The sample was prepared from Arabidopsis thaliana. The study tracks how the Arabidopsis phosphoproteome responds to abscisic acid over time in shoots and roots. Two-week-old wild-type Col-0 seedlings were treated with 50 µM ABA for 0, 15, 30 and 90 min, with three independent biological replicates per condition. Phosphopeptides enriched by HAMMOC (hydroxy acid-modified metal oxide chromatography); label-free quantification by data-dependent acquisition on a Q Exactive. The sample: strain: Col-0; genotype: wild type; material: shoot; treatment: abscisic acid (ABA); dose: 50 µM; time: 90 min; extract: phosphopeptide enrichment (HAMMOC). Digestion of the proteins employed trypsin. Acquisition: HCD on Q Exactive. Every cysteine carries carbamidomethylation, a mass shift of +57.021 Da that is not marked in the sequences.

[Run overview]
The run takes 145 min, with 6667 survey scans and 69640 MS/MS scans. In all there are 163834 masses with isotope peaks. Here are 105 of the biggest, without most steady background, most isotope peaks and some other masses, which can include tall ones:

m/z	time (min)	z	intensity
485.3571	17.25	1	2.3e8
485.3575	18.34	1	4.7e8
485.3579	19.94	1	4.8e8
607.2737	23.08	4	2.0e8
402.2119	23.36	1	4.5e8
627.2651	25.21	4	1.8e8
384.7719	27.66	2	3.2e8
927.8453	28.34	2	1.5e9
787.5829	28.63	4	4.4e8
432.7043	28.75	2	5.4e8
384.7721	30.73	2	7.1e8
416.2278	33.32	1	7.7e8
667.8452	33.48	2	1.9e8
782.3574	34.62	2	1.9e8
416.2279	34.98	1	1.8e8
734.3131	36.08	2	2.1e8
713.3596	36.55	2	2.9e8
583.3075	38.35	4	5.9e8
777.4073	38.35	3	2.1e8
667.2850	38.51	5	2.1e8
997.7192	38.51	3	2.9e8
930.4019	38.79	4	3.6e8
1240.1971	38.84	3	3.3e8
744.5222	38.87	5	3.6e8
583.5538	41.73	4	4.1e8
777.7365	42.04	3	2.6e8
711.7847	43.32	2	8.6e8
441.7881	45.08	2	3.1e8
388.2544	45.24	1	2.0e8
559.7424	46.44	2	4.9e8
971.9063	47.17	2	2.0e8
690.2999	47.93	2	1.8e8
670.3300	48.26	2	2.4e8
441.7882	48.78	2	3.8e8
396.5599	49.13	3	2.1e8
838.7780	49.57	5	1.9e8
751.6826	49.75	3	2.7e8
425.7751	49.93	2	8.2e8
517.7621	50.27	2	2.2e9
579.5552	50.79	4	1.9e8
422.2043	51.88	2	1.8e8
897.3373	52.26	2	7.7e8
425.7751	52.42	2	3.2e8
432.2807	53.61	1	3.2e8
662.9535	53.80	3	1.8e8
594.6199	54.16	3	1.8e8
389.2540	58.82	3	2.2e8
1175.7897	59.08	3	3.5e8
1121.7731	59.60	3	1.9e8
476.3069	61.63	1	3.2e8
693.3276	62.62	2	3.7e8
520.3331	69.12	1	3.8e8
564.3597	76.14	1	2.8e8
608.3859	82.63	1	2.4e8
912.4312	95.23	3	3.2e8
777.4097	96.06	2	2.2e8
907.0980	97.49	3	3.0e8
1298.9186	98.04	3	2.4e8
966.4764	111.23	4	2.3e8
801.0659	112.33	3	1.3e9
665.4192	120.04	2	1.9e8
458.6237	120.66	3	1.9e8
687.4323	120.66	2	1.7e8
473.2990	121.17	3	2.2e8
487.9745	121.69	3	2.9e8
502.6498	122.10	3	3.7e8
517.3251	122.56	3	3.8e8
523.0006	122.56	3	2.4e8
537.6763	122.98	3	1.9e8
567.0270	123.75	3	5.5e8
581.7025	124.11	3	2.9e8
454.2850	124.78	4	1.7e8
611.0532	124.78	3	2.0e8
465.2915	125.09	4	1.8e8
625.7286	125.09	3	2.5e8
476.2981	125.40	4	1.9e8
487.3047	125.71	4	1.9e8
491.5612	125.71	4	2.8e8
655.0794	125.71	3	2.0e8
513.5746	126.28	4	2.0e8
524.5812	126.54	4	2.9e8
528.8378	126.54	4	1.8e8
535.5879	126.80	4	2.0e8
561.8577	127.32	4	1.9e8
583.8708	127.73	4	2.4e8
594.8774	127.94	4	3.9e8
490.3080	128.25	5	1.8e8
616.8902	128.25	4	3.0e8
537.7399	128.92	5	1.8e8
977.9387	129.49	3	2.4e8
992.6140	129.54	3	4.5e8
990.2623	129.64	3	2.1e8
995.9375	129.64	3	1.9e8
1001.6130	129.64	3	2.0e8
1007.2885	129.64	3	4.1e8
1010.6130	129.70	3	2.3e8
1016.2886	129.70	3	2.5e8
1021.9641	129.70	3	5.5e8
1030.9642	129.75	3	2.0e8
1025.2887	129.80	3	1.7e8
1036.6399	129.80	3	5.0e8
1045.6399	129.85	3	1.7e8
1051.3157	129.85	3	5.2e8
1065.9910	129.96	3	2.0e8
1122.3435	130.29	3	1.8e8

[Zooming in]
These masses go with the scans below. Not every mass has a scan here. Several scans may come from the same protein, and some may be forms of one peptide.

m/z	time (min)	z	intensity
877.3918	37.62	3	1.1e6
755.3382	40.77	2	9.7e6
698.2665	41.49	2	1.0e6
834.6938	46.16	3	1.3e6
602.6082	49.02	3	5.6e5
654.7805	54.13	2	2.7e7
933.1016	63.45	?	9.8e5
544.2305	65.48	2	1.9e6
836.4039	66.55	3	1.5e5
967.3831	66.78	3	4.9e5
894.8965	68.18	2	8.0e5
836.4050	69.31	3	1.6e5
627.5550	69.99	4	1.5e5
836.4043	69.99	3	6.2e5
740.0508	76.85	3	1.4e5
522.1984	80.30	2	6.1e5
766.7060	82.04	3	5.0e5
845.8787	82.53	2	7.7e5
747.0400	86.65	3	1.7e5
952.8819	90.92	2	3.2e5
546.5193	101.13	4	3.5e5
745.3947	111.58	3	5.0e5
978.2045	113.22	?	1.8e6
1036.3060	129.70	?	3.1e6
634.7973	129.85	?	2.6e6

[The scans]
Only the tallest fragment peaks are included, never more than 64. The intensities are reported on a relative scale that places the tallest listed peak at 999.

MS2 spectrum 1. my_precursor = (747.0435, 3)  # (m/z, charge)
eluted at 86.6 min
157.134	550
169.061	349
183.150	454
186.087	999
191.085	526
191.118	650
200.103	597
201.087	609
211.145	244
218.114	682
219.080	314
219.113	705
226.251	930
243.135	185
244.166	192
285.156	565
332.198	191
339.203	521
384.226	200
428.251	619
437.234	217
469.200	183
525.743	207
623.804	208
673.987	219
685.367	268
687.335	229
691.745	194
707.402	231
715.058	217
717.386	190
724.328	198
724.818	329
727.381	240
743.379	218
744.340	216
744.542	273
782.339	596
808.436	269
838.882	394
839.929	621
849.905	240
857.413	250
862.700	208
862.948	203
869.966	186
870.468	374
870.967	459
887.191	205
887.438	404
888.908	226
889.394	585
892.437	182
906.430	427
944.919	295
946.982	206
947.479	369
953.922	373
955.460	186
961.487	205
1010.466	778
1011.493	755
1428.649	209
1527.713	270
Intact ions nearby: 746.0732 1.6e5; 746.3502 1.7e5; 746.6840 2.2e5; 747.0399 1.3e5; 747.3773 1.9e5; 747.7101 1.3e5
Fragment annotation: [(218.114, "y2 +QA"), (428.251, "y4 +PI"), (186.087, "b2 +GQ"), (285.156, "b3 +V"), (384.226, "b4 +V"), (955.460, "b10"), (906.430, "b17^2"), (1011.493, "b19^2 +PI"), (200.103, "y2-H2O"), (201.087, "y2-NH3"), (169.061, "b2-NH3"), (339.203, "internal PIQ")]
Suggested sequence: GQVVDGDNGIVYTHQDIPIQA (prob. 90%)
From: Delta-1-pyrroline-5-carboxylate synthase A (P5CSA, P54887)

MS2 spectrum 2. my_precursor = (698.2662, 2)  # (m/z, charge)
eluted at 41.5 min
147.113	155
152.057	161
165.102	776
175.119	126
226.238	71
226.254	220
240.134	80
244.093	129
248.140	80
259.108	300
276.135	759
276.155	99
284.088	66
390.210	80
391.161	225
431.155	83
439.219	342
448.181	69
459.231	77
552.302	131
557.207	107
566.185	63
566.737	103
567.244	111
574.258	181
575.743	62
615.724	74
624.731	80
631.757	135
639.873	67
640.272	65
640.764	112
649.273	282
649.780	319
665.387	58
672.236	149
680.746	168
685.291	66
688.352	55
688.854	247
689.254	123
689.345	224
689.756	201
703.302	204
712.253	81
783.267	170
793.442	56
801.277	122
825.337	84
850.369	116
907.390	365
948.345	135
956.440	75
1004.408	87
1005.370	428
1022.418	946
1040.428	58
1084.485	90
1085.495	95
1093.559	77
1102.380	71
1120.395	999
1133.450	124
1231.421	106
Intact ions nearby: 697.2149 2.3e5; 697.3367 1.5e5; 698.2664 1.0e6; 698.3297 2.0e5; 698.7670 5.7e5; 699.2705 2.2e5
Fragment annotation: [(175.119, "y1 +R"), (390.210, "y3 +NT"), (557.207, "y4 +S(ph)"), (672.236, "y5 +D"), (801.277, "y6 +E"), (948.345, "y7 +F"), (1005.370, "y8 +G"), (1120.395, "y9 +D"), (624.731, "y10^2 +Q"), (276.135, "b2 +FQ"), (391.161, "b3 +D"), (448.181, "b4 +G"), (459.231, "y4-H3PO4"), (574.258, "y5-H3PO4"), (703.302, "y6-H3PO4"), (783.267, "y6-H2O"), (850.369, "y7-H3PO4"), (907.390, "y8-H3PO4"), (1022.418, "y9-H3PO4"), (1102.380, "y9-H2O"), (1231.421, "y10-NH3"), (575.743, "y10-H3PO4^2"), (615.724, "y10-H2O^2"), (259.108, "b2-NH3"), (431.155, "b4-NH3"), (248.140, "a2"), (649.273, "precursor-H3PO4^2"), (689.254, "precursor-H2O^2"), (689.756, "precursor-NH3^2"), (244.093, "internal QD"), (649.780, "precursor-H3PO4^2 M+1")]
Suggested sequence: FQDGFEDS(ph)NTR (prob. 90%); alternatively FQDGFEDSNT(ph)R (prob. 5%)
Same sequence; the site is what is uncertain.
From: Protein IQ-DOMAIN 5 (IQD5, F4J061)

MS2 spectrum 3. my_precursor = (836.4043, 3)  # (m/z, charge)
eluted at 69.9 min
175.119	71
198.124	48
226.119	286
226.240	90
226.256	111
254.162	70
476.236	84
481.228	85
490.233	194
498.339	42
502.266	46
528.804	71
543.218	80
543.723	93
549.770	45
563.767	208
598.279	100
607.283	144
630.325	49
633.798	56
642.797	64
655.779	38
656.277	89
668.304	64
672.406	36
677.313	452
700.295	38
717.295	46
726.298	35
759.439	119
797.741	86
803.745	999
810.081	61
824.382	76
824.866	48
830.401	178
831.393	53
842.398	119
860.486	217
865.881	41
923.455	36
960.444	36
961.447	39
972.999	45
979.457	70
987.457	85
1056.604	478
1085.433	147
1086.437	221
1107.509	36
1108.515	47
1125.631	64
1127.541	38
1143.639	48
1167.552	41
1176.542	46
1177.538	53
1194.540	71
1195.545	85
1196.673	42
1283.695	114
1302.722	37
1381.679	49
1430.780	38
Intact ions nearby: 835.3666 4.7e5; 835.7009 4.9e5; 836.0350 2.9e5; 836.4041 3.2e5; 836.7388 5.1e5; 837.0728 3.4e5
Fragment annotation: [(175.119, "y1 +R"), (498.339, "y4 +PLL"), (672.406, "y6 +SS"), (759.439, "y7 +S"), (860.486, "y8 +T"), (1056.604, "y10 +PV"), (528.804, "y10^2"), (1381.679, "y13 +SAS(ph)"), (1127.541, "y21^2"), (254.162, "b2 +RP"), (842.398, "b8"), (979.457, "b9 +H"), (490.233, "b9^2"), (563.767, "b10^2 +F"), (607.283, "b11^2 +S"), (642.797, "b12^2 +A"), (726.298, "b13^2 +S(ph)"), (1125.631, "y11-H3PO4"), (1196.673, "y12-H3PO4"), (1283.695, "y13-H3PO4"), (1430.780, "y14-H3PO4"), (1167.552, "y22-NH3^2"), (824.382, "b8-H2O"), (961.447, "b9-H2O"), (481.228, "b9-H2O^2"), (1108.515, "b10-H2O"), (1195.545, "b11-H2O"), (598.279, "b11-H2O^2"), (633.798, "b12-H2O^2"), (677.313, "b13-H3PO4^2"), (717.295, "b13-H2O^2"), (865.881, "b16-H2O^2"), (803.745, "precursor-H3PO4^3"), (830.401, "precursor-H2O^3")]
Suggested sequence: RPETPSSSHFSAS(ph)PVTSSSPLLR (prob. 85%); alternatively RPETPSSSHFS(ph)ASPVTSSSPLLR (prob. 10%)
Same sequence; the site is what is uncertain.
From: Kinesin-like protein KIN-7C, mitochondrial (KIN7C, Q8W5R6)

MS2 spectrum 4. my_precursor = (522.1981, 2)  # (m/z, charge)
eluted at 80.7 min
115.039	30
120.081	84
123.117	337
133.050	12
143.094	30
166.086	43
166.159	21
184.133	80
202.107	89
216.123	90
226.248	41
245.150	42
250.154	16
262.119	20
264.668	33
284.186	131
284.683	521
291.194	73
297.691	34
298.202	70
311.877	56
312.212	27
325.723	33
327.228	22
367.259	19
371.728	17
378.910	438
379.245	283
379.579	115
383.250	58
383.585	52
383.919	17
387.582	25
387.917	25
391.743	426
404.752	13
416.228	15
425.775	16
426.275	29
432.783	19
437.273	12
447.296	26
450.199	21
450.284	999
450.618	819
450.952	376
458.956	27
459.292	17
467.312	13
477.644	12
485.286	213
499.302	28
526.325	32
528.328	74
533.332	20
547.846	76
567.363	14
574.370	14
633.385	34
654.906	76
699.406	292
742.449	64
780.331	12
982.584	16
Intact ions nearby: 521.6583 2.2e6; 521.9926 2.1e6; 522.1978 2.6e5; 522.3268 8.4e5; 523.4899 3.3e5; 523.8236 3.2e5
Fragment annotation: [(166.086, "y1 +F"), (262.119, "b3 +GGF"), (450.199, "y4-H3PO4"), (780.331, "b8-H3PO4"), (120.081, "imm(F)")]
Suggested sequence: GGFAYSS(ph)QF (prob. 60%); alternatively GGFAYS(ph)SQF (prob. 25%)
Same sequence; the site is what is uncertain.
From: U-box domain-containing protein 41 (PUB41, Q0WUF6) (or a close relative)

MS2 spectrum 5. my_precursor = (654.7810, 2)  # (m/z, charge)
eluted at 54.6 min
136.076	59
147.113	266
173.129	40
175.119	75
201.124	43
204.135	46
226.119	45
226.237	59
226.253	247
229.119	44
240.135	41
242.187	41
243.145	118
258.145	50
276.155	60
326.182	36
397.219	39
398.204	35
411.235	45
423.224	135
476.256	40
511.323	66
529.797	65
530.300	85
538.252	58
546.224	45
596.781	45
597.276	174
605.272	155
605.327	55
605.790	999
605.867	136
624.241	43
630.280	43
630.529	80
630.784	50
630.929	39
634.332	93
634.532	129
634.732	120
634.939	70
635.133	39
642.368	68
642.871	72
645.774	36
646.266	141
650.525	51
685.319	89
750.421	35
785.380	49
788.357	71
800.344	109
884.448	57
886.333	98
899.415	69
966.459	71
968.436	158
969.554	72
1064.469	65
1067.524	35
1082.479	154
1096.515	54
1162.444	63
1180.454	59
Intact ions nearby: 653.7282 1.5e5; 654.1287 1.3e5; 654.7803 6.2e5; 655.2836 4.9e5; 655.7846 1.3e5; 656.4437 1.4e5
Fragment annotation: [(147.113, "y1 +K"), (276.155, "y2 +E"), (423.224, "y3 +F"), (538.252, "y4 +D"), (685.319, "y5 +F"), (800.344, "y6 +D"), (899.415, "y7 +V"), (1180.454, "y9 +NS(ph)"), (243.145, "b2 +KN"), (624.241, "b5 +S(ph)VD"), (886.333, "b7 +FD"), (1162.444, "b9 +FE"), (258.145, "y2-H2O"), (968.436, "y8-H3PO4"), (1082.479, "y9-H3PO4"), (226.119, "b2-NH3"), (411.235, "b4-H3PO4"), (788.357, "b7-H3PO4"), (1064.469, "b9-H3PO4"), (605.790, "precursor-H3PO4^2"), (645.774, "precursor-H2O^2"), (646.266, "precursor-NH3^2")]
Suggested sequence: KNS(ph)VDFDFEK (prob. 99%)
From: Protein IQ-DOMAIN 5 (IQD5, F4J061)

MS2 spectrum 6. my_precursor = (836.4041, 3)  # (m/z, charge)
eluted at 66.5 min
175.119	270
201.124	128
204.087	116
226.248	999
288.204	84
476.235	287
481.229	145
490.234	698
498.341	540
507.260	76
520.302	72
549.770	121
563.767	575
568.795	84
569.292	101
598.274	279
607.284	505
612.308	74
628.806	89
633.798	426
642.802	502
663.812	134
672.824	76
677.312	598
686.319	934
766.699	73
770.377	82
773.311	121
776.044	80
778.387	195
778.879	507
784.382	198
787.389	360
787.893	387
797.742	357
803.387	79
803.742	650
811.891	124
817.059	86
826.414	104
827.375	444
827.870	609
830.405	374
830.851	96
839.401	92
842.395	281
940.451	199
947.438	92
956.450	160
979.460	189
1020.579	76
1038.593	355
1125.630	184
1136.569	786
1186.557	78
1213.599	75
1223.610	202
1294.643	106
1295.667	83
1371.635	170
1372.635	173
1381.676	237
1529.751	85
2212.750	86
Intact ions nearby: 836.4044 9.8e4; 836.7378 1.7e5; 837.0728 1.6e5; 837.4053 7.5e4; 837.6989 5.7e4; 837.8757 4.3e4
The same precursor as scan 3, but 3 min earlier. A modification may sit on another residue here, which would move the fragments between the two sites. Shared peaks include that scan's b9, b9^2, b10^2, b11^2, b12^2, y1, y4 and y13.
Fragment annotation: [(175.119, "y1 +R"), (288.204, "y2 +L"), (498.341, "y4 +PL"), (839.401, "y7 +SSS(ph)"), (940.451, "y8 +T"), (1136.569, "y10 +PV"), (568.795, "y10^2"), (1223.610, "y11 +S"), (612.308, "y11^2"), (1294.643, "y12 +A"), (1381.676, "y13 +S"), (842.395, "b8"), (979.460, "b9 +H"), (490.234, "b9^2"), (563.767, "b10^2 +F"), (607.284, "b11^2 +S"), (642.802, "b12^2 +A"), (1371.635, "b13 +S"), (686.319, "b13^2"), (784.382, "b15^2 +PV"), (1038.593, "y10-H3PO4"), (1125.630, "y11-H3PO4"), (481.229, "b9-H2O^2"), (598.274, "b11-H2O^2"), (633.798, "b12-H2O^2"), (677.312, "b13-H2O^2"), (956.450, "b19-H3PO4^2"), (803.742, "precursor-H3PO4^3"), (830.405, "precursor-H2O^3"), (201.124, "internal VT"), (569.292, "y10^2 M+1"), (1372.635, "b13 M+1")]
Suggested sequence: RPETPSSSHFSASPVTSSS(ph)PLLR (prob. 80%); alternatively RPETPSSSHFSASPVTSS(ph)SPLLR (prob. 10%); alternatively RPETPSSSHFSASPVTS(ph)SSPLLR (prob. 5%)
Same sequence; the site is what is uncertain.
From: Kinesin-like protein KIN-7C, mitochondrial (KIN7C, Q8W5R6)

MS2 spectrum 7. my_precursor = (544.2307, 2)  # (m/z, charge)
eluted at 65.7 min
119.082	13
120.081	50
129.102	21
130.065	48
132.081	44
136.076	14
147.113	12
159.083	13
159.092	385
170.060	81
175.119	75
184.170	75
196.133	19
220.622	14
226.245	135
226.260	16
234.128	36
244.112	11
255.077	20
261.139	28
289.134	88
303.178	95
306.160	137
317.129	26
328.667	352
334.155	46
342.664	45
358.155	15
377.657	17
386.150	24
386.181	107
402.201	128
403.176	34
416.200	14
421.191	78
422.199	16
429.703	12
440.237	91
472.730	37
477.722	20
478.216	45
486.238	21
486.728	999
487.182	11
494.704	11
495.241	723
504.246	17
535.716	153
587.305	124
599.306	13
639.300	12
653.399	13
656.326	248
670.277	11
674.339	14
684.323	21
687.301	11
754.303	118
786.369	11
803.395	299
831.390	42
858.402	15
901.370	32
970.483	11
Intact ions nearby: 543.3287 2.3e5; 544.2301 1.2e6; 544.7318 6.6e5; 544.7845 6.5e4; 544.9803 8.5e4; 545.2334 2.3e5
Fragment annotation: [(175.119, "y1 +R"), (303.178, "y2 +Q"), (440.237, "y3 +H"), (587.305, "y4 +F"), (754.303, "y5 +S(ph)"), (377.657, "y5^2"), (901.370, "y6 +F"), (334.155, "b2 +WF"), (656.326, "y5-H3PO4"), (328.667, "y5-H3PO4^2"), (803.395, "y6-H3PO4"), (402.201, "y6-H3PO4^2"), (403.176, "b3-H3PO4"), (687.301, "b5-H3PO4"), (306.160, "a2"), (495.241, "precursor-H3PO4^2"), (535.716, "precursor-NH3^2"), (120.081, "imm(F)"), (159.092, "imm(W)")]
Suggested sequence: WFS(ph)FHQR (prob. 99%)
From: U-box domain-containing protein 41 (PUB41, Q0WUF6)

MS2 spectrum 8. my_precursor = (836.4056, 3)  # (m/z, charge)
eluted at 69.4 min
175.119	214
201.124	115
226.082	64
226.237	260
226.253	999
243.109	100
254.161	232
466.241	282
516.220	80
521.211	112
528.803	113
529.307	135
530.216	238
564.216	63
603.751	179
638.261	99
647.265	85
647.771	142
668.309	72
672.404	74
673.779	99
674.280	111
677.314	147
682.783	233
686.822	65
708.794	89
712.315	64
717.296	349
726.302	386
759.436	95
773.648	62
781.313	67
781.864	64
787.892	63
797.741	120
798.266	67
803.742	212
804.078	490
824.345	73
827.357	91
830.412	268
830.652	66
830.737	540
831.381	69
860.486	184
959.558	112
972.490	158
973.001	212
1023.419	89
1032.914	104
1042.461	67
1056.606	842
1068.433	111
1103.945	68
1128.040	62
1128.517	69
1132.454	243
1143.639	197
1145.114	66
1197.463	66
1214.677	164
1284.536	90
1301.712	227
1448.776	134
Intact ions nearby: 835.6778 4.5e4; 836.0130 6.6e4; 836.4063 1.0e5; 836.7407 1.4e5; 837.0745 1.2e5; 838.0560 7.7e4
The same precursor as scan 3 and at about the same time. A modification may sit on another residue here, which would move the fragments between the two sites. The peaks in common include that scan's b2, b13^2, y1, y6, y7, y8, y10 and y10^2.
Fragment annotation: [(175.119, "y1 +R"), (672.404, "y6"), (759.436, "y7 +S"), (860.486, "y8 +T"), (959.558, "y9 +V"), (1056.606, "y10 +P"), (528.803, "y10^2"), (1143.639, "y11 +S"), (1214.677, "y12 +A"), (1301.712, "y13 +S"), (1448.776, "y14 +F"), (972.490, "y19^2"), (254.161, "b2 +RP"), (564.216, "b4 +ET(ph)"), (530.216, "b9^2"), (603.751, "b10^2 +F"), (647.265, "b11^2 +S"), (682.783, "b12^2 +A"), (726.302, "b13^2 +S"), (466.241, "b4-H3PO4"), (521.211, "b9-H2O^2"), (638.261, "b11-H2O^2"), (673.779, "b12-H2O^2"), (677.314, "b13-H3PO4^2"), (717.296, "b13-H2O^2"), (803.742, "precursor-H3PO4^3"), (201.124, "internal VT"), (529.307, "y10^2 M+1"), (674.280, "b12-H2O^2 M+1"), (804.078, "precursor-H3PO4^3 M+1")]
Suggested sequence: RPET(ph)PSSSHFSASPVTSSSPLLR (prob. 95%)
From: Kinesin-like protein KIN-7C, mitochondrial (KIN7C, Q8W5R6)

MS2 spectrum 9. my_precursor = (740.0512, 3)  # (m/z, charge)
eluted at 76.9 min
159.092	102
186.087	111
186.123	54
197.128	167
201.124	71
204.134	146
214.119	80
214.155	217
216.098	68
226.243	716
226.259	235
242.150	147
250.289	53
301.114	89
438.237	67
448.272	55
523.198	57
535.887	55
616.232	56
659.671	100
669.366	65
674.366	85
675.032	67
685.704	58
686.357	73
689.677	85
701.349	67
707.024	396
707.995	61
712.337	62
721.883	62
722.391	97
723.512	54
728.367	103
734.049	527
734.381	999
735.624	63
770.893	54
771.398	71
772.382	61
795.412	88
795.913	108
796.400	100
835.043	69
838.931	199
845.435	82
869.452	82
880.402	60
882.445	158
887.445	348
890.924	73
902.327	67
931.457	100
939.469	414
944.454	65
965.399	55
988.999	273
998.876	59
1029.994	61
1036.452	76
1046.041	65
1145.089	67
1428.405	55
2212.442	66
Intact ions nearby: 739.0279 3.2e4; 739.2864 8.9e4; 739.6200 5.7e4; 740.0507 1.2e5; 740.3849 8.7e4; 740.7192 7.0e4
Fragment annotation: [(204.134, "y2 +GK"), (887.445, "y8"), (686.357, "y12^2"), (721.883, "y13^2 +A"), (795.412, "y14^2 +F"), (838.931, "y15^2 +S"), (882.445, "y16^2 +S"), (939.469, "y17^2 +N"), (988.999, "y18^2 +V"), (659.671, "y18^3"), (242.150, "b2 +QL"), (186.123, "y2-H2O"), (772.382, "y7-H2O"), (438.237, "b4-NH3"), (944.454, "b9-H2O"), (214.155, "a2"), (734.049, "precursor-H2O^3"), (734.381, "precursor-NH3^3"), (214.119, "internal VN"), (722.391, "y13^2 M+1"), (795.913, "y14^2 M+1")]
Suggested sequence: QLVNSSFADLQKPQTELDGK (prob. 90%)
From: Delta-1-pyrroline-5-carboxylate synthase A (P5CSA, P54887)

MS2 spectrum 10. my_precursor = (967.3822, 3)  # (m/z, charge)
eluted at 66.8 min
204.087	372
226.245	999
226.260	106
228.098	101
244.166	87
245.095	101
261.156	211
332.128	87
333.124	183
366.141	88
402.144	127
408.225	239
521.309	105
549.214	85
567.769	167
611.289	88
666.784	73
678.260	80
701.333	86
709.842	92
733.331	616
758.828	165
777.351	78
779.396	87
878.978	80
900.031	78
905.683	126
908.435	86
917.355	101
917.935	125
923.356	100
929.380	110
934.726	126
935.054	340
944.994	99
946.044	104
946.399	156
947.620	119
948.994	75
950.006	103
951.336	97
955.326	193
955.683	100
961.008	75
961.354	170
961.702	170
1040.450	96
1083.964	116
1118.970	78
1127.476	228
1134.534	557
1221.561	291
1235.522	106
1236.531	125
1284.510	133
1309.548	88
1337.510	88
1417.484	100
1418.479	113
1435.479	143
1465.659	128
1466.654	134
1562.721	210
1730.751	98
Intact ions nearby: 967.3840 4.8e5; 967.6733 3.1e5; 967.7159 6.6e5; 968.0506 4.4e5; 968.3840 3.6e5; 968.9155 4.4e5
Fragment annotation: [(261.156, "y2 +NK"), (408.225, "y3 +F"), (521.309, "y4 +I"), (779.396, "y6 +EE"), (908.435, "y7 +E"), (1134.534, "y9 +PE"), (567.769, "y9^2"), (1221.561, "y10 +S"), (611.289, "y10^2"), (1465.659, "y12 +PM(ox)"), (733.331, "y12^2"), (1040.450, "y18^2"), (1083.964, "y19^2 +S"), (1127.476, "y20^2 +S"), (1284.510, "y22^2 +S(ph)F"), (905.683, "y23^3 +M(ox)"), (333.124, "b3 +NAM(ox)"), (1435.479, "b13"), (701.333, "y12-CH4SO^2"), (1118.970, "y20-NH3^2"), (1235.522, "y22-H3PO4^2"), (402.144, "b4-H3PO4"), (549.214, "b5-H3PO4"), (1337.510, "b13-H3PO4"), (1417.484, "b13-H2O"), (934.726, "precursor-H3PO4^3"), (946.044, "precursor-CH4SO^3"), (961.702, "precursor-NH3^3"), (245.095, "internal PM(ox)"), (332.128, "internal SPM(ox)"), (935.054, "precursor-H3PO4^3 M+1"), (1418.479, "b13-H2O M+1"), (1466.654, "y12 M+1")]
Suggested sequence: NAM(ox)S(ph)FSSTDHSSSPM(ox)SPEEEEIFNK (prob. 90%); alternatively NAM(ox)SFS(ph)STDHSSSPM(ox)SPEEEEIFNK (prob. 5%)
Same sequence; the site is what is uncertain.
From: U-box domain-containing protein 41 (PUB41, Q0WUF6)

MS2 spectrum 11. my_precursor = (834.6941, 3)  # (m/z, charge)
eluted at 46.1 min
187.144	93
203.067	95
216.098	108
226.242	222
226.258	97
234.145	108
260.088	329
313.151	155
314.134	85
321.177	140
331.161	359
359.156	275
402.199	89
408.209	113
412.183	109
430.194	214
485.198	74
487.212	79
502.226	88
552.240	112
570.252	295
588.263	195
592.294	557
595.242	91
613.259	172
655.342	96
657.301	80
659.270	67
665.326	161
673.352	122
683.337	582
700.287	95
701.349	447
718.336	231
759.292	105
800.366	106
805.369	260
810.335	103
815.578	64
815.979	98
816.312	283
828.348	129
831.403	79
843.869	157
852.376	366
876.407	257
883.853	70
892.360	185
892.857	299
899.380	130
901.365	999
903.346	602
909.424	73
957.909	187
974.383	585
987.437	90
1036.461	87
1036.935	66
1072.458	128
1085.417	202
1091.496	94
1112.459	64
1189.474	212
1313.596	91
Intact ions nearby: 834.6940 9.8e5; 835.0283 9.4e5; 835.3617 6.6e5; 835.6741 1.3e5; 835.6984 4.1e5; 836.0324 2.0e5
Fragment annotation: [(234.145, "y2 +SK"), (321.177, "y3 +S"), (408.209, "y4 +S"), (592.294, "y6 +PS"), (759.292, "y7 +S(ph)"), (816.312, "y8 +G"), (903.346, "y9 +S"), (974.383, "y10 +A"), (1189.474, "y12 +SQ"), (595.242, "y12^2"), (659.270, "y13^2 +Q"), (901.365, "y18^2"), (957.909, "y19^2 +L"), (1036.935, "y21^2 +GT"), (1072.458, "y22^2 +A"), (203.067, "b2 +SD"), (260.088, "b3 +G"), (359.156, "b4 +V"), (430.194, "b5 +A"), (487.212, "b6 +G"), (588.263, "b7 +T"), (701.349, "b8 +L"), (1313.596, "b14"), (331.161, "y7-H3PO4^2"), (718.336, "y8-H3PO4"), (805.369, "y9-H3PO4"), (876.407, "y10-H3PO4"), (1085.417, "y11-NH3"), (1091.496, "y12-H3PO4"), (852.376, "y18-H3PO4^2"), (892.360, "y18-H2O^2"), (892.857, "y18-NH3^2"), (412.183, "b5-H2O"), (570.252, "b7-H2O"), (683.337, "b8-H2O"), (402.199, "a5"), (673.352, "a8"), (216.098, "internal QS"), (314.134, "internal PTD"), (485.198, "internal PTDGN"), (613.259, "internal PTDGNQ")]
Suggested sequence: SDGVAGTLPTDGNQSQASGS(ph)PSSSSK (prob. 99%)
From: Kinesin-like protein KIN-7C, mitochondrial (KIN7C, Q8W5R6)

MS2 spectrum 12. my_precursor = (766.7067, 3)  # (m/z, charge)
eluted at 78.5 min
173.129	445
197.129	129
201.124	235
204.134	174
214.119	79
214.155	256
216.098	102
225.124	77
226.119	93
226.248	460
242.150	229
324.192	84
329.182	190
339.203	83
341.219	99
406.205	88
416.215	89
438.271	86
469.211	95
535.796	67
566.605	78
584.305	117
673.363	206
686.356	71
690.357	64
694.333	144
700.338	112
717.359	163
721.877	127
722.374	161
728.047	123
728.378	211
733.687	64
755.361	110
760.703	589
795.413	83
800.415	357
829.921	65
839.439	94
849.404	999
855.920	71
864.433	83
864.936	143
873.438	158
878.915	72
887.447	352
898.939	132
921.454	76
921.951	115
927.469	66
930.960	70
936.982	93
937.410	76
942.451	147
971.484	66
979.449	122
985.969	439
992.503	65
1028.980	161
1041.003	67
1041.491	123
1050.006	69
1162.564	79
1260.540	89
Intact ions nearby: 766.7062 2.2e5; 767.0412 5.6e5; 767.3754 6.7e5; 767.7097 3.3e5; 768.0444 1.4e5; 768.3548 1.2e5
Compared with scan 9, this peptide measures about 79.97 Da heavier. Recurring here: scan 9's b2, y2, y8, y12^2, y13^2 and y14^2. Moved by the same mass, divided by the ion's charge: that scan's y15^2 to 878.915, y17^2 to 979.449, y18^2 to 1028.980.
Fragment annotation: [(204.134, "y2 +GK"), (887.447, "y8"), (686.356, "y12^2"), (721.877, "y13^2 +A"), (795.413, "y14^2 +F"), (878.915, "y15^2 +S(ph)"), (979.449, "y17^2 +NS"), (1028.980, "y18^2 +V"), (242.150, "b2 +QL"), (341.219, "b3 +V"), (829.921, "y15-H3PO4^2"), (873.438, "y16-H3PO4^2"), (225.124, "b2-NH3"), (324.192, "b3-NH3"), (214.155, "a2"), (760.703, "precursor-H2O^3"), (722.374, "y13^2 M+1")]
Suggested sequence: QLVNSS(ph)FADLQKPQTELDGK (prob. 85%); alternatively something else (prob. 15%)
From: Delta-1-pyrroline-5-carboxylate synthase A (P5CSA, P54887)

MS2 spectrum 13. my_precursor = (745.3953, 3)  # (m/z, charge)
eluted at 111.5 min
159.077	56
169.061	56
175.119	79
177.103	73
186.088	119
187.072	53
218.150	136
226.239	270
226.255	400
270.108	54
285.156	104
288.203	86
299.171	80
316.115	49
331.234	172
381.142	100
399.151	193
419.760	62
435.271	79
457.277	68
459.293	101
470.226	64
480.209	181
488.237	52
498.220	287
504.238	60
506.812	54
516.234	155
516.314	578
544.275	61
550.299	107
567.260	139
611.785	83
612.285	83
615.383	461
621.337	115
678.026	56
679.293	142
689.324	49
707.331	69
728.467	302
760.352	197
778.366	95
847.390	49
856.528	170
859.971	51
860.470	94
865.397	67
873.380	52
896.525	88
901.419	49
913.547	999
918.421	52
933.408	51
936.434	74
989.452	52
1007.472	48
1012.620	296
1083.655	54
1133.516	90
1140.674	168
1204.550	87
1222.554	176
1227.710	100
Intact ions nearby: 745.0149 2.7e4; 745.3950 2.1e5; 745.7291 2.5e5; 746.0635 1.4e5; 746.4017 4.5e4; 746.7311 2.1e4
Fragment annotation: [(218.150, "y2 +AK"), (331.234, "y3 +L"), (459.293, "y4 +Q"), (516.314, "y5 +G"), (615.383, "y6 +V"), (728.467, "y7 +L"), (856.528, "y8 +Q"), (913.547, "y9 +G"), (457.277, "y9^2"), (1012.620, "y10 +V"), (506.812, "y10^2"), (1083.655, "y11 +A"), (1140.674, "y12 +G"), (1227.710, "y13 +S"), (859.971, "y18^2"), (187.072, "b2 +EG"), (316.115, "b3 +E"), (516.234, "b5 +TV"), (679.293, "b6 +Y"), (778.366, "b7 +V"), (865.397, "b8 +S"), (936.434, "b9 +A"), (1007.472, "b10 +A"), (1222.554, "b13 +SGA"), (896.525, "y9-NH3"), (169.061, "b2-H2O"), (399.151, "b4-H2O"), (498.220, "b5-H2O"), (760.352, "b7-H2O"), (847.390, "b8-H2O"), (918.421, "b9-H2O"), (989.452, "b10-H2O"), (1133.516, "b12-H2O"), (1204.550, "b13-H2O"), (159.077, "a2"), (488.237, "a5"), (186.088, "internal GQ"), (285.156, "internal VGQ"), (299.171, "internal GQL"), (860.470, "y18^2 M+1")]
Suggested sequence: EGETVYVSAASGAVGQLVGQLAK (prob. 99%)
From: NADPH-dependent oxidoreductase 2-alkenal reductase (AER, Q39172)

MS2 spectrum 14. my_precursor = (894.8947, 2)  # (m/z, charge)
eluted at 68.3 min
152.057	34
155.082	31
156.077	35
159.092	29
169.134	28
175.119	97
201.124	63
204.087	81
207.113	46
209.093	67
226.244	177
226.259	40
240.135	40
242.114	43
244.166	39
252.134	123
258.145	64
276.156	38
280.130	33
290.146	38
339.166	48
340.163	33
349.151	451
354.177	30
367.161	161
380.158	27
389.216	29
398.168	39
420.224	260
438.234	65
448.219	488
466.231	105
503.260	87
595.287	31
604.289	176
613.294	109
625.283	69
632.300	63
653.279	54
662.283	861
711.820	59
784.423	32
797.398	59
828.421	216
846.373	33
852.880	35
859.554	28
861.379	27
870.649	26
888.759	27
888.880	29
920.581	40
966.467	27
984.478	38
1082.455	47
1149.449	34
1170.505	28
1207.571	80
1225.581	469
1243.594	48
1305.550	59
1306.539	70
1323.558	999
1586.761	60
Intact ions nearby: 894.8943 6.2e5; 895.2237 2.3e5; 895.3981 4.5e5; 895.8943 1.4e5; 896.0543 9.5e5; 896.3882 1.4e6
Fragment annotation: [(175.119, "y1 +R"), (290.146, "y2 +D"), (389.216, "y3 +V"), (503.260, "y4 +N"), (632.300, "y5 +E"), (828.421, "y7 +PV"), (1082.455, "y9 +SS(ph)"), (1323.558, "y12 +PGS"), (662.283, "y12^2"), (711.820, "y13^2 +V"), (209.093, "b2 +(pyro)-QP"), (280.130, "b3 +A"), (367.161, "b4 +S"), (466.231, "b5 +V"), (984.478, "y9-H3PO4"), (1225.581, "y12-H3PO4"), (1305.550, "y12-H2O"), (1306.539, "y12-NH3"), (613.294, "y12-H3PO4^2"), (653.279, "y12-H2O^2"), (349.151, "b4-H2O"), (448.219, "b5-H2O"), (252.134, "a3"), (339.166, "a4"), (438.234, "a5"), (155.082, "internal PG"), (240.135, "internal ASV-H2O"), (242.114, "internal PGS"), (258.145, "internal ASV")]
Suggested sequence: (pyro)-QPASVPGSSS(ph)PVENVDR (prob. 75%); alternatively (pyro)-QPASVPGSS(ph)SPVENVDR (prob. 20%)
Same sequence; the site is what is uncertain.
From: Pre-mRNA-processing protein 40B (PRP40B, F4JCC1)

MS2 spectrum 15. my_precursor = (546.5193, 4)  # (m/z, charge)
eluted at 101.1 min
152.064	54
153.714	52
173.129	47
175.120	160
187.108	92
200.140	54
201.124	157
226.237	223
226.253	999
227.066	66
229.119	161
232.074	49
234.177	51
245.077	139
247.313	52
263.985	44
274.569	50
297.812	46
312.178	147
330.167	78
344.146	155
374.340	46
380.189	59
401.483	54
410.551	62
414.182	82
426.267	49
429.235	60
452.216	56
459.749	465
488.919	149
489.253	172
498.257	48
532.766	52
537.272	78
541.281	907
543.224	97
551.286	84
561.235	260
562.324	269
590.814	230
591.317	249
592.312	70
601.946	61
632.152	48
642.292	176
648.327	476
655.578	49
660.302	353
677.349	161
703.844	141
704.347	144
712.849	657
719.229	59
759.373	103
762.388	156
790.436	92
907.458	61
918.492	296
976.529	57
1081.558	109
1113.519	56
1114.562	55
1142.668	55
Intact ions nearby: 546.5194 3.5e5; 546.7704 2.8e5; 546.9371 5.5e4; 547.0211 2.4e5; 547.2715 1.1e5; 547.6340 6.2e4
Fragment annotation: [(175.120, "y1 +R"), (312.178, "y2 +H"), (562.324, "y4 +HI"), (677.349, "y5 +D"), (790.436, "y6 +I"), (918.492, "y8 +GA"), (459.749, "y8^2"), (1081.558, "y9 +Y"), (541.281, "y9^2"), (590.814, "y10^2 +V"), (648.327, "y11^2 +D"), (712.849, "y12^2 +E"), (762.388, "y13^2 +V"), (232.074, "b2 +AC"), (561.235, "b5 +TVE"), (660.302, "b6 +V"), (759.373, "b7 +V"), (330.167, "y5-H2O^2"), (532.766, "y9-NH3^2"), (703.844, "y12-H2O^2"), (704.347, "y12-NH3^2"), (414.182, "b4-H2O"), (543.224, "b5-H2O"), (642.292, "b6-H2O"), (173.129, "internal TV-CO"), (201.124, "internal TV"), (227.066, "internal ED-H2O"), (229.119, "internal VE"), (245.077, "internal ED"), (344.146, "internal VED"), (429.235, "internal TVEV"), (591.317, "y10^2 M+1")]
Suggested sequence: ACTVEVVEDVYGAIDHIHR (prob. 99%)
From: Delta-1-pyrroline-5-carboxylate synthase A (P5CSA, P54887)

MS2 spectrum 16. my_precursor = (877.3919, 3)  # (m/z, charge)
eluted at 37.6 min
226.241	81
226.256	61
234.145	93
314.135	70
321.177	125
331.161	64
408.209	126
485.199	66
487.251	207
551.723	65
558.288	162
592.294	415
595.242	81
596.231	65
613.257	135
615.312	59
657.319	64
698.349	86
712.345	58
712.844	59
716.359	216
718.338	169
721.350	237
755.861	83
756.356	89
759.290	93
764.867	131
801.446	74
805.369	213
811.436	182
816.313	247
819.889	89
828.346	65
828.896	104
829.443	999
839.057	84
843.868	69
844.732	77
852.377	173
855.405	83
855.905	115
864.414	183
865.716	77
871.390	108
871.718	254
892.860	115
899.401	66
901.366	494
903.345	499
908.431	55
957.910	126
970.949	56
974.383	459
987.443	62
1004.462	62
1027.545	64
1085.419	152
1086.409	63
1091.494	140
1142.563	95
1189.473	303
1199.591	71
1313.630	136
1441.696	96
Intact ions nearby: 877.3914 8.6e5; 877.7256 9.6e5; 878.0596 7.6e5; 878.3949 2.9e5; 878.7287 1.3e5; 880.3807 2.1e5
Against scan 11, the neutral mass is about 128.09 Da heavier. Shared peaks include that scan's y7, y8, y9, y10, y12, y12^2, y18^2 and y19^2. Shifted by that mass: that scan's b2 to 331.161 (b3 here), b4 to 487.251 (b5 here), b5 to 558.288 (b6 here), b6 to 615.312 (b7 here), b7 to 716.359 (b8 here).
Fragment annotation: [(234.145, "y2 +SK"), (321.177, "y3 +S"), (408.209, "y4 +S"), (592.294, "y6 +PS"), (759.290, "y7 +S(ph)"), (816.313, "y8 +G"), (903.345, "y9 +S"), (974.383, "y10 +A"), (551.723, "y11^2 +Q"), (1189.473, "y12 +S"), (595.242, "y12^2"), (901.366, "y18^2"), (957.910, "y19^2 +L"), (331.161, "b3 +KSD"), (487.251, "b5 +GV"), (558.288, "b6 +A"), (615.312, "b7 +G"), (716.359, "b8 +T"), (829.443, "b9 +L"), (1027.545, "b11 +PT"), (1142.563, "b12 +D"), (1199.591, "b13 +G"), (1313.630, "b14 +N"), (657.319, "b14^2"), (1441.696, "b15 +Q"), (721.350, "b15^2"), (764.867, "b16^2 +S"), (828.896, "b17^2 +Q"), (864.414, "b18^2 +A"), (718.338, "y8-H3PO4"), (805.369, "y9-H3PO4"), (1004.462, "y11-H3PO4"), (1085.419, "y11-NH3"), (1091.494, "y12-H3PO4"), (852.377, "y18-H3PO4^2"), (892.860, "y18-NH3^2"), (314.135, "b3-NH3"), (698.349, "b8-H2O"), (811.436, "b9-H2O"), (712.345, "b15-H2O^2"), (755.861, "b16-H2O^2"), (756.356, "b16-NH3^2"), (819.889, "b17-H2O^2"), (855.405, "b18-H2O^2"), (855.905, "b18-NH3^2"), (970.949, "b21-H3PO4^2"), (801.446, "a9"), (844.732, "precursor-H3PO4^3"), (871.390, "precursor-H2O^3"), (871.718, "precursor-NH3^3"), (485.199, "internal PTDGN"), (613.257, "internal PTDGNQ"), (712.844, "b15-H2O^2 M+1")]
Suggested sequence: KSDGVAGTLPTDGNQSQASGS(ph)PSSSSK (prob. 99%)
From: Kinesin-like protein KIN-7C, mitochondrial (KIN7C, Q8W5R6)

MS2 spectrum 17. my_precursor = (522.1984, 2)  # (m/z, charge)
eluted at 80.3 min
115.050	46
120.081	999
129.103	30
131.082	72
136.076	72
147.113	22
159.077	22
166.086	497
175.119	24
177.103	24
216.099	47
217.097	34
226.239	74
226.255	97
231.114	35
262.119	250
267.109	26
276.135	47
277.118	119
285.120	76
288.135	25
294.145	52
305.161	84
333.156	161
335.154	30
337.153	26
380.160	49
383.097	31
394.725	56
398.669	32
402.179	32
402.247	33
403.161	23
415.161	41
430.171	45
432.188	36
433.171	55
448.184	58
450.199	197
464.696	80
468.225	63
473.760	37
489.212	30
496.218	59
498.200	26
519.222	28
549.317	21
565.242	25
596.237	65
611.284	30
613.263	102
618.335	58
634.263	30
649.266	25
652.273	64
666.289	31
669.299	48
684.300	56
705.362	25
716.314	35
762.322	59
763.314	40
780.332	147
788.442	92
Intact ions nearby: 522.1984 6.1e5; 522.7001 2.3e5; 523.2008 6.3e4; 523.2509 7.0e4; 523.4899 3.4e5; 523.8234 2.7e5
Fragment annotation: [(166.086, "y1 +F"), (294.145, "y2 +Q"), (115.050, "b2 +GG"), (262.119, "b3 +F"), (333.156, "b4 +A"), (496.218, "b5 +Y"), (276.135, "y2-H2O"), (277.118, "y2-NH3"), (450.199, "y4-H3PO4"), (613.263, "y5-H3PO4"), (684.300, "y6-H3PO4"), (565.242, "b6-H3PO4"), (652.273, "b7-H3PO4"), (780.332, "b8-H3PO4"), (305.161, "a4"), (468.225, "a5"), (216.099, "internal SQ"), (383.097, "internal S(ph)SQ"), (120.081, "imm(F)"), (136.076, "imm(Y)")]
Suggested sequence: GGFAYS(ph)SQF (prob. 75%); alternatively GGFAYSS(ph)QF (prob. 25%)
Same sequence; the site is what is uncertain.
From: U-box domain-containing protein 41 (PUB41, Q0WUF6) (or a close relative)

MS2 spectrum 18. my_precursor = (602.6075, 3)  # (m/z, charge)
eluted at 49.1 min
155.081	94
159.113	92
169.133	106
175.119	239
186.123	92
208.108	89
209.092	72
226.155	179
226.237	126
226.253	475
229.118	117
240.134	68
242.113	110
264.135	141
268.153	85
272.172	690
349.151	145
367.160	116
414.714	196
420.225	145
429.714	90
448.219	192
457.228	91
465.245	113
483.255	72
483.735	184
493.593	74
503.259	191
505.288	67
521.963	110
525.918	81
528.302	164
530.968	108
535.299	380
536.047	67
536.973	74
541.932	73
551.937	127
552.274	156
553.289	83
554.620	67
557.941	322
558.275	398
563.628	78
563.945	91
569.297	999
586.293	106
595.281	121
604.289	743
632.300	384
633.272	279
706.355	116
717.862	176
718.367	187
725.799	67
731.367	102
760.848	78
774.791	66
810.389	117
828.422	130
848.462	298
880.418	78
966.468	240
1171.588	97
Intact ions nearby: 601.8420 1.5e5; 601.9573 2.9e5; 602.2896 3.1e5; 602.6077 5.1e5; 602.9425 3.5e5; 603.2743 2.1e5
Fragment annotation: [(175.119, "y1 +R"), (503.259, "y4 +NVD"), (632.300, "y5 +E"), (731.367, "y6 +V"), (828.422, "y7 +P"), (414.714, "y7^2"), (483.255, "b5"), (208.108, "b2-H2O"), (209.092, "b2-NH3"), (367.160, "b4-NH3"), (465.245, "b5-H2O"), (706.355, "b8-H3PO4"), (880.418, "b10-H3PO4")]
Suggested sequence: QPASVPGS(ph)SSPVENVDR (prob. 65%); alternatively QPASVPGSSS(ph)PVENVDR (prob. 10%); alternatively QPASVPGSS(ph)SPVENVDR (prob. 10%); alternatively something else (prob. 15%)
Same sequence; the site is what is uncertain.
From: Pre-mRNA-processing protein 40B (PRP40B, F4JCC1)

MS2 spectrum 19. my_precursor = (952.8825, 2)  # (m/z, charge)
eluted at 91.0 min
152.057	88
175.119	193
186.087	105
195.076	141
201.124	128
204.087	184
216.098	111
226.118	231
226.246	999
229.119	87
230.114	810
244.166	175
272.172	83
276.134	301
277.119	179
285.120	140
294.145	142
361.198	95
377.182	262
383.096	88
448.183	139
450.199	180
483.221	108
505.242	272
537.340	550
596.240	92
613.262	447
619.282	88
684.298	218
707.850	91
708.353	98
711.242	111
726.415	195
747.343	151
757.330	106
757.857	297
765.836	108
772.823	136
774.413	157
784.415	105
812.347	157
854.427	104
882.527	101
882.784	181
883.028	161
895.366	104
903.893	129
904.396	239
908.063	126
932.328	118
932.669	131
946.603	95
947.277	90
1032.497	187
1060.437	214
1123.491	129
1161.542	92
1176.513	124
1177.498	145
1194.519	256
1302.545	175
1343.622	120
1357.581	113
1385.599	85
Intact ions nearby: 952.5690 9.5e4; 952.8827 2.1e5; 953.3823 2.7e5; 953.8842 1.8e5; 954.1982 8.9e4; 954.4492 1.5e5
Fragment annotation: [(294.145, "y2 +QF"), (711.242, "y5 +Y(ph)SS"), (230.114, "b2 +TQ"), (377.182, "b3 +F"), (505.242, "b4 +Q"), (619.282, "b6 +GG"), (747.343, "b7 +Q"), (1123.491, "b11"), (1194.519, "b12 +A"), (276.134, "y2-H2O"), (277.119, "y2-NH3"), (450.199, "y4-H2O"), (1176.513, "b12-H2O"), (1177.498, "b12-NH3"), (903.893, "precursor-H3PO4^2"), (904.396, "precursor-H3PO4^2 M+1")]
Suggested sequence: TQFQGGQN(deam)GGFAY(ph)SSQF (prob. 70%); alternatively TQFQGGQNGGFAYS(ph)SQF via the M+1 peak (prob. 10%); alternatively TQFQGGQNGGFAYSS(ph)QF via the M+1 peak (prob. 5%); alternatively something else (prob. 15%)
From: U-box domain-containing protein 41 (PUB41, Q0WUF6)

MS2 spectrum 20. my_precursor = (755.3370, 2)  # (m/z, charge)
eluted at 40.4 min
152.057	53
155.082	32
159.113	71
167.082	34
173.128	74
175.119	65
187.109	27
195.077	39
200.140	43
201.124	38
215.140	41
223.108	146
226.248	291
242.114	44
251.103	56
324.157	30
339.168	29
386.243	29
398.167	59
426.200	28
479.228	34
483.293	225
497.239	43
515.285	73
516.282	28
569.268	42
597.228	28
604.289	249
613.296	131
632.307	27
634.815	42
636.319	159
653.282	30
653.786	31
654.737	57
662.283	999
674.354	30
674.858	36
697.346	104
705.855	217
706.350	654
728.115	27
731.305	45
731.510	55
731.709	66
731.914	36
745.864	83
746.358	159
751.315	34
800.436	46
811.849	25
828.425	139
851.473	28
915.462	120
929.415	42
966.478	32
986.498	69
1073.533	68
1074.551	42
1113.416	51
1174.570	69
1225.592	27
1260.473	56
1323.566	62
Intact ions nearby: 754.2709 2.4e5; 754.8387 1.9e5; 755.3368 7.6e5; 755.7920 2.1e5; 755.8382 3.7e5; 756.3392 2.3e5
Fragment annotation: [(175.119, "y1 +R"), (632.307, "y5"), (828.425, "y7 +PV"), (915.462, "y8 +S"), (1323.566, "y12"), (662.283, "y12^2"), (187.109, "b2 +SV"), (1225.592, "y12-H3PO4"), (613.296, "y12-H3PO4^2"), (653.282, "y12-H2O^2"), (497.239, "b6-H3PO4"), (159.113, "a2"), (706.350, "precursor-H3PO4^2"), (155.082, "internal PG"), (653.786, "y12-H2O^2 M+1")]
Suggested sequence: SVPGS(ph)SSPVENVDR (prob. 35%); alternatively SVPGSS(ph)SPVENVDR (prob. 25%); alternatively something else (prob. 40%)
Same sequence; the site is what is uncertain.
From: Pre-mRNA-processing protein 40B (PRP40B, F4JCC1), if the peptide is right

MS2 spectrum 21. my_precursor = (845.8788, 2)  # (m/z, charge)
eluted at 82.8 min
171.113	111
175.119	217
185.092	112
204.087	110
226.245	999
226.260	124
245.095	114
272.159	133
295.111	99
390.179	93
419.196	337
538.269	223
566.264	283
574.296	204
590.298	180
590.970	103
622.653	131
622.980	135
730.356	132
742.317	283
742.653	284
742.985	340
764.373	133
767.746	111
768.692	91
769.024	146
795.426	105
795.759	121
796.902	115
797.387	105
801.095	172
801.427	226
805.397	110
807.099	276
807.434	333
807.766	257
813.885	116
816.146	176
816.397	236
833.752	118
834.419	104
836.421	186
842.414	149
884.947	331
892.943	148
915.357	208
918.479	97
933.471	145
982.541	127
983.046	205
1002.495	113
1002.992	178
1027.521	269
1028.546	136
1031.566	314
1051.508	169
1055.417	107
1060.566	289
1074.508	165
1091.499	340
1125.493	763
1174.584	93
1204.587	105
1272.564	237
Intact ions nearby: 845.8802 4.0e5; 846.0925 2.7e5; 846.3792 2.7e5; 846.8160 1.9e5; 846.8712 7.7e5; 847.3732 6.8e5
Fragment annotation: [(175.119, "y1 +R"), (574.296, "y5"), (915.357, "y8 +SSS(ph)"), (1125.493, "y10 +PI"), (1272.564, "y11 +F"), (272.159, "b3 +TGI"), (419.196, "b4 +M(ox)"), (566.264, "b5 +F"), (1027.521, "y10-H3PO4"), (1174.584, "y11-H3PO4"), (538.269, "a5"), (813.885, "precursor-CH4SO^2")]
Suggested sequence: TGIM(ox)FPISSS(ph)PNSTR (prob. 80%); alternatively TGIM(ox)FPISS(ph)SPNSTR (prob. 15%)
Same sequence; the site is what is uncertain.
From: Squamosa promoter-binding-like protein 13A (SPL13A, B9DI20)

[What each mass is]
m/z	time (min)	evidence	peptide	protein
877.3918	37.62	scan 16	KSDGVAGTLPTDGNQSQASGS(ph)PSSSSK	KIN7C
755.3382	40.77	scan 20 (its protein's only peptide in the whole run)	SVPGS(ph)SSPVENVDR (only a guess)	PRP40B, if the peptide is right (rests on one peptide)
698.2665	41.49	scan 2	FQDGFEDS(ph)NTR (site uncertain)	IQD5
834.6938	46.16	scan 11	SDGVAGTLPTDGNQSQASGS(ph)PSSSSK	KIN7C
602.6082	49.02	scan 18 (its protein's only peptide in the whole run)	QPASVPGS(ph)SSPVENVDR (site uncertain)	PRP40B (rests on one peptide)
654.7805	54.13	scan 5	KNS(ph)VDFDFEK	IQD5
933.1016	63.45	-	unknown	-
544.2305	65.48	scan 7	WFS(ph)FHQR	PUB41
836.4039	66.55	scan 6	RPETPSSSHFSASPVTSSS(ph)PLLR (site uncertain)	KIN7C
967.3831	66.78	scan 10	NAM(ox)S(ph)FSSTDHSSSPM(ox)SPEEEEIFNK (site uncertain)	PUB41
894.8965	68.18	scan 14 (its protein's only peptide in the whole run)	(pyro)-QPASVPGSSS(ph)PVENVDR (site uncertain)	PRP40B (rests on one peptide)
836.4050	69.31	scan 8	RPET(ph)PSSSHFSASPVTSSSPLLR	KIN7C
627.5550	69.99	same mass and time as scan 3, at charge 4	RPETPSSSHFSAS(ph)PVTSSSPLLR (site uncertain)	KIN7C
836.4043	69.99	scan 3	RPETPSSSHFSAS(ph)PVTSSSPLLR (site uncertain)	KIN7C
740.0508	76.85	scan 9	QLVNSSFADLQKPQTELDGK	P5CSA
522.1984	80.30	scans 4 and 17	GGFAYS(ph)SQF (site uncertain)	PUB41 (or a close relative)
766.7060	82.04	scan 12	QLVNSS(ph)FADLQKPQTELDGK	P5CSA
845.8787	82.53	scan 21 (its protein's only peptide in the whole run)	TGIM(ox)FPISSS(ph)PNSTR (site uncertain)	SPL13A (rests on one peptide)
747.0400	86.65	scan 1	GQVVDGDNGIVYTHQDIPIQA	P5CSA
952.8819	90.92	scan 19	TQFQGGQN(deam)GGFAY(ph)SSQF (modification uncertain)	PUB41
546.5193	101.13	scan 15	ACTVEVVEDVYGAIDHIHR	P5CSA
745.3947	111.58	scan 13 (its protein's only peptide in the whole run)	EGETVYVSAASGAVGQLVGQLAK	AER (rests on one peptide)
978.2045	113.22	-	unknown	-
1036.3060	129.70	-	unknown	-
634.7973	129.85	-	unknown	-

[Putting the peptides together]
- Scans 1, 9, 12 and 15: 3 peptides of Delta-1-pyrroline-5-carboxylate synthase A (P5CSA, P54887). These scans cover residues 74-93, 601-619 and 697-717 of its 717 residues.
- Scans 2 and 5: 2 peptides of Protein IQ-DOMAIN 5 (IQD5, F4J061). These scans cover residues 40-60 of its 422 residues.
- Scans 3, 6, 8, 11 and 16: 3 peptides of Kinesin-like protein KIN-7C, mitochondrial (KIN7C, Q8W5R6). These scans cover residues 28-50 and 554-580 of its 890 residues.
- Scans 4, 7, 10, 17 and 19: 4 peptides of U-box domain-containing protein 41 (PUB41, Q0WUF6). These scans cover residues 8-14, 218-242 and 543-559 of its 559 residues. 1 of the peptides could also come from a close relative.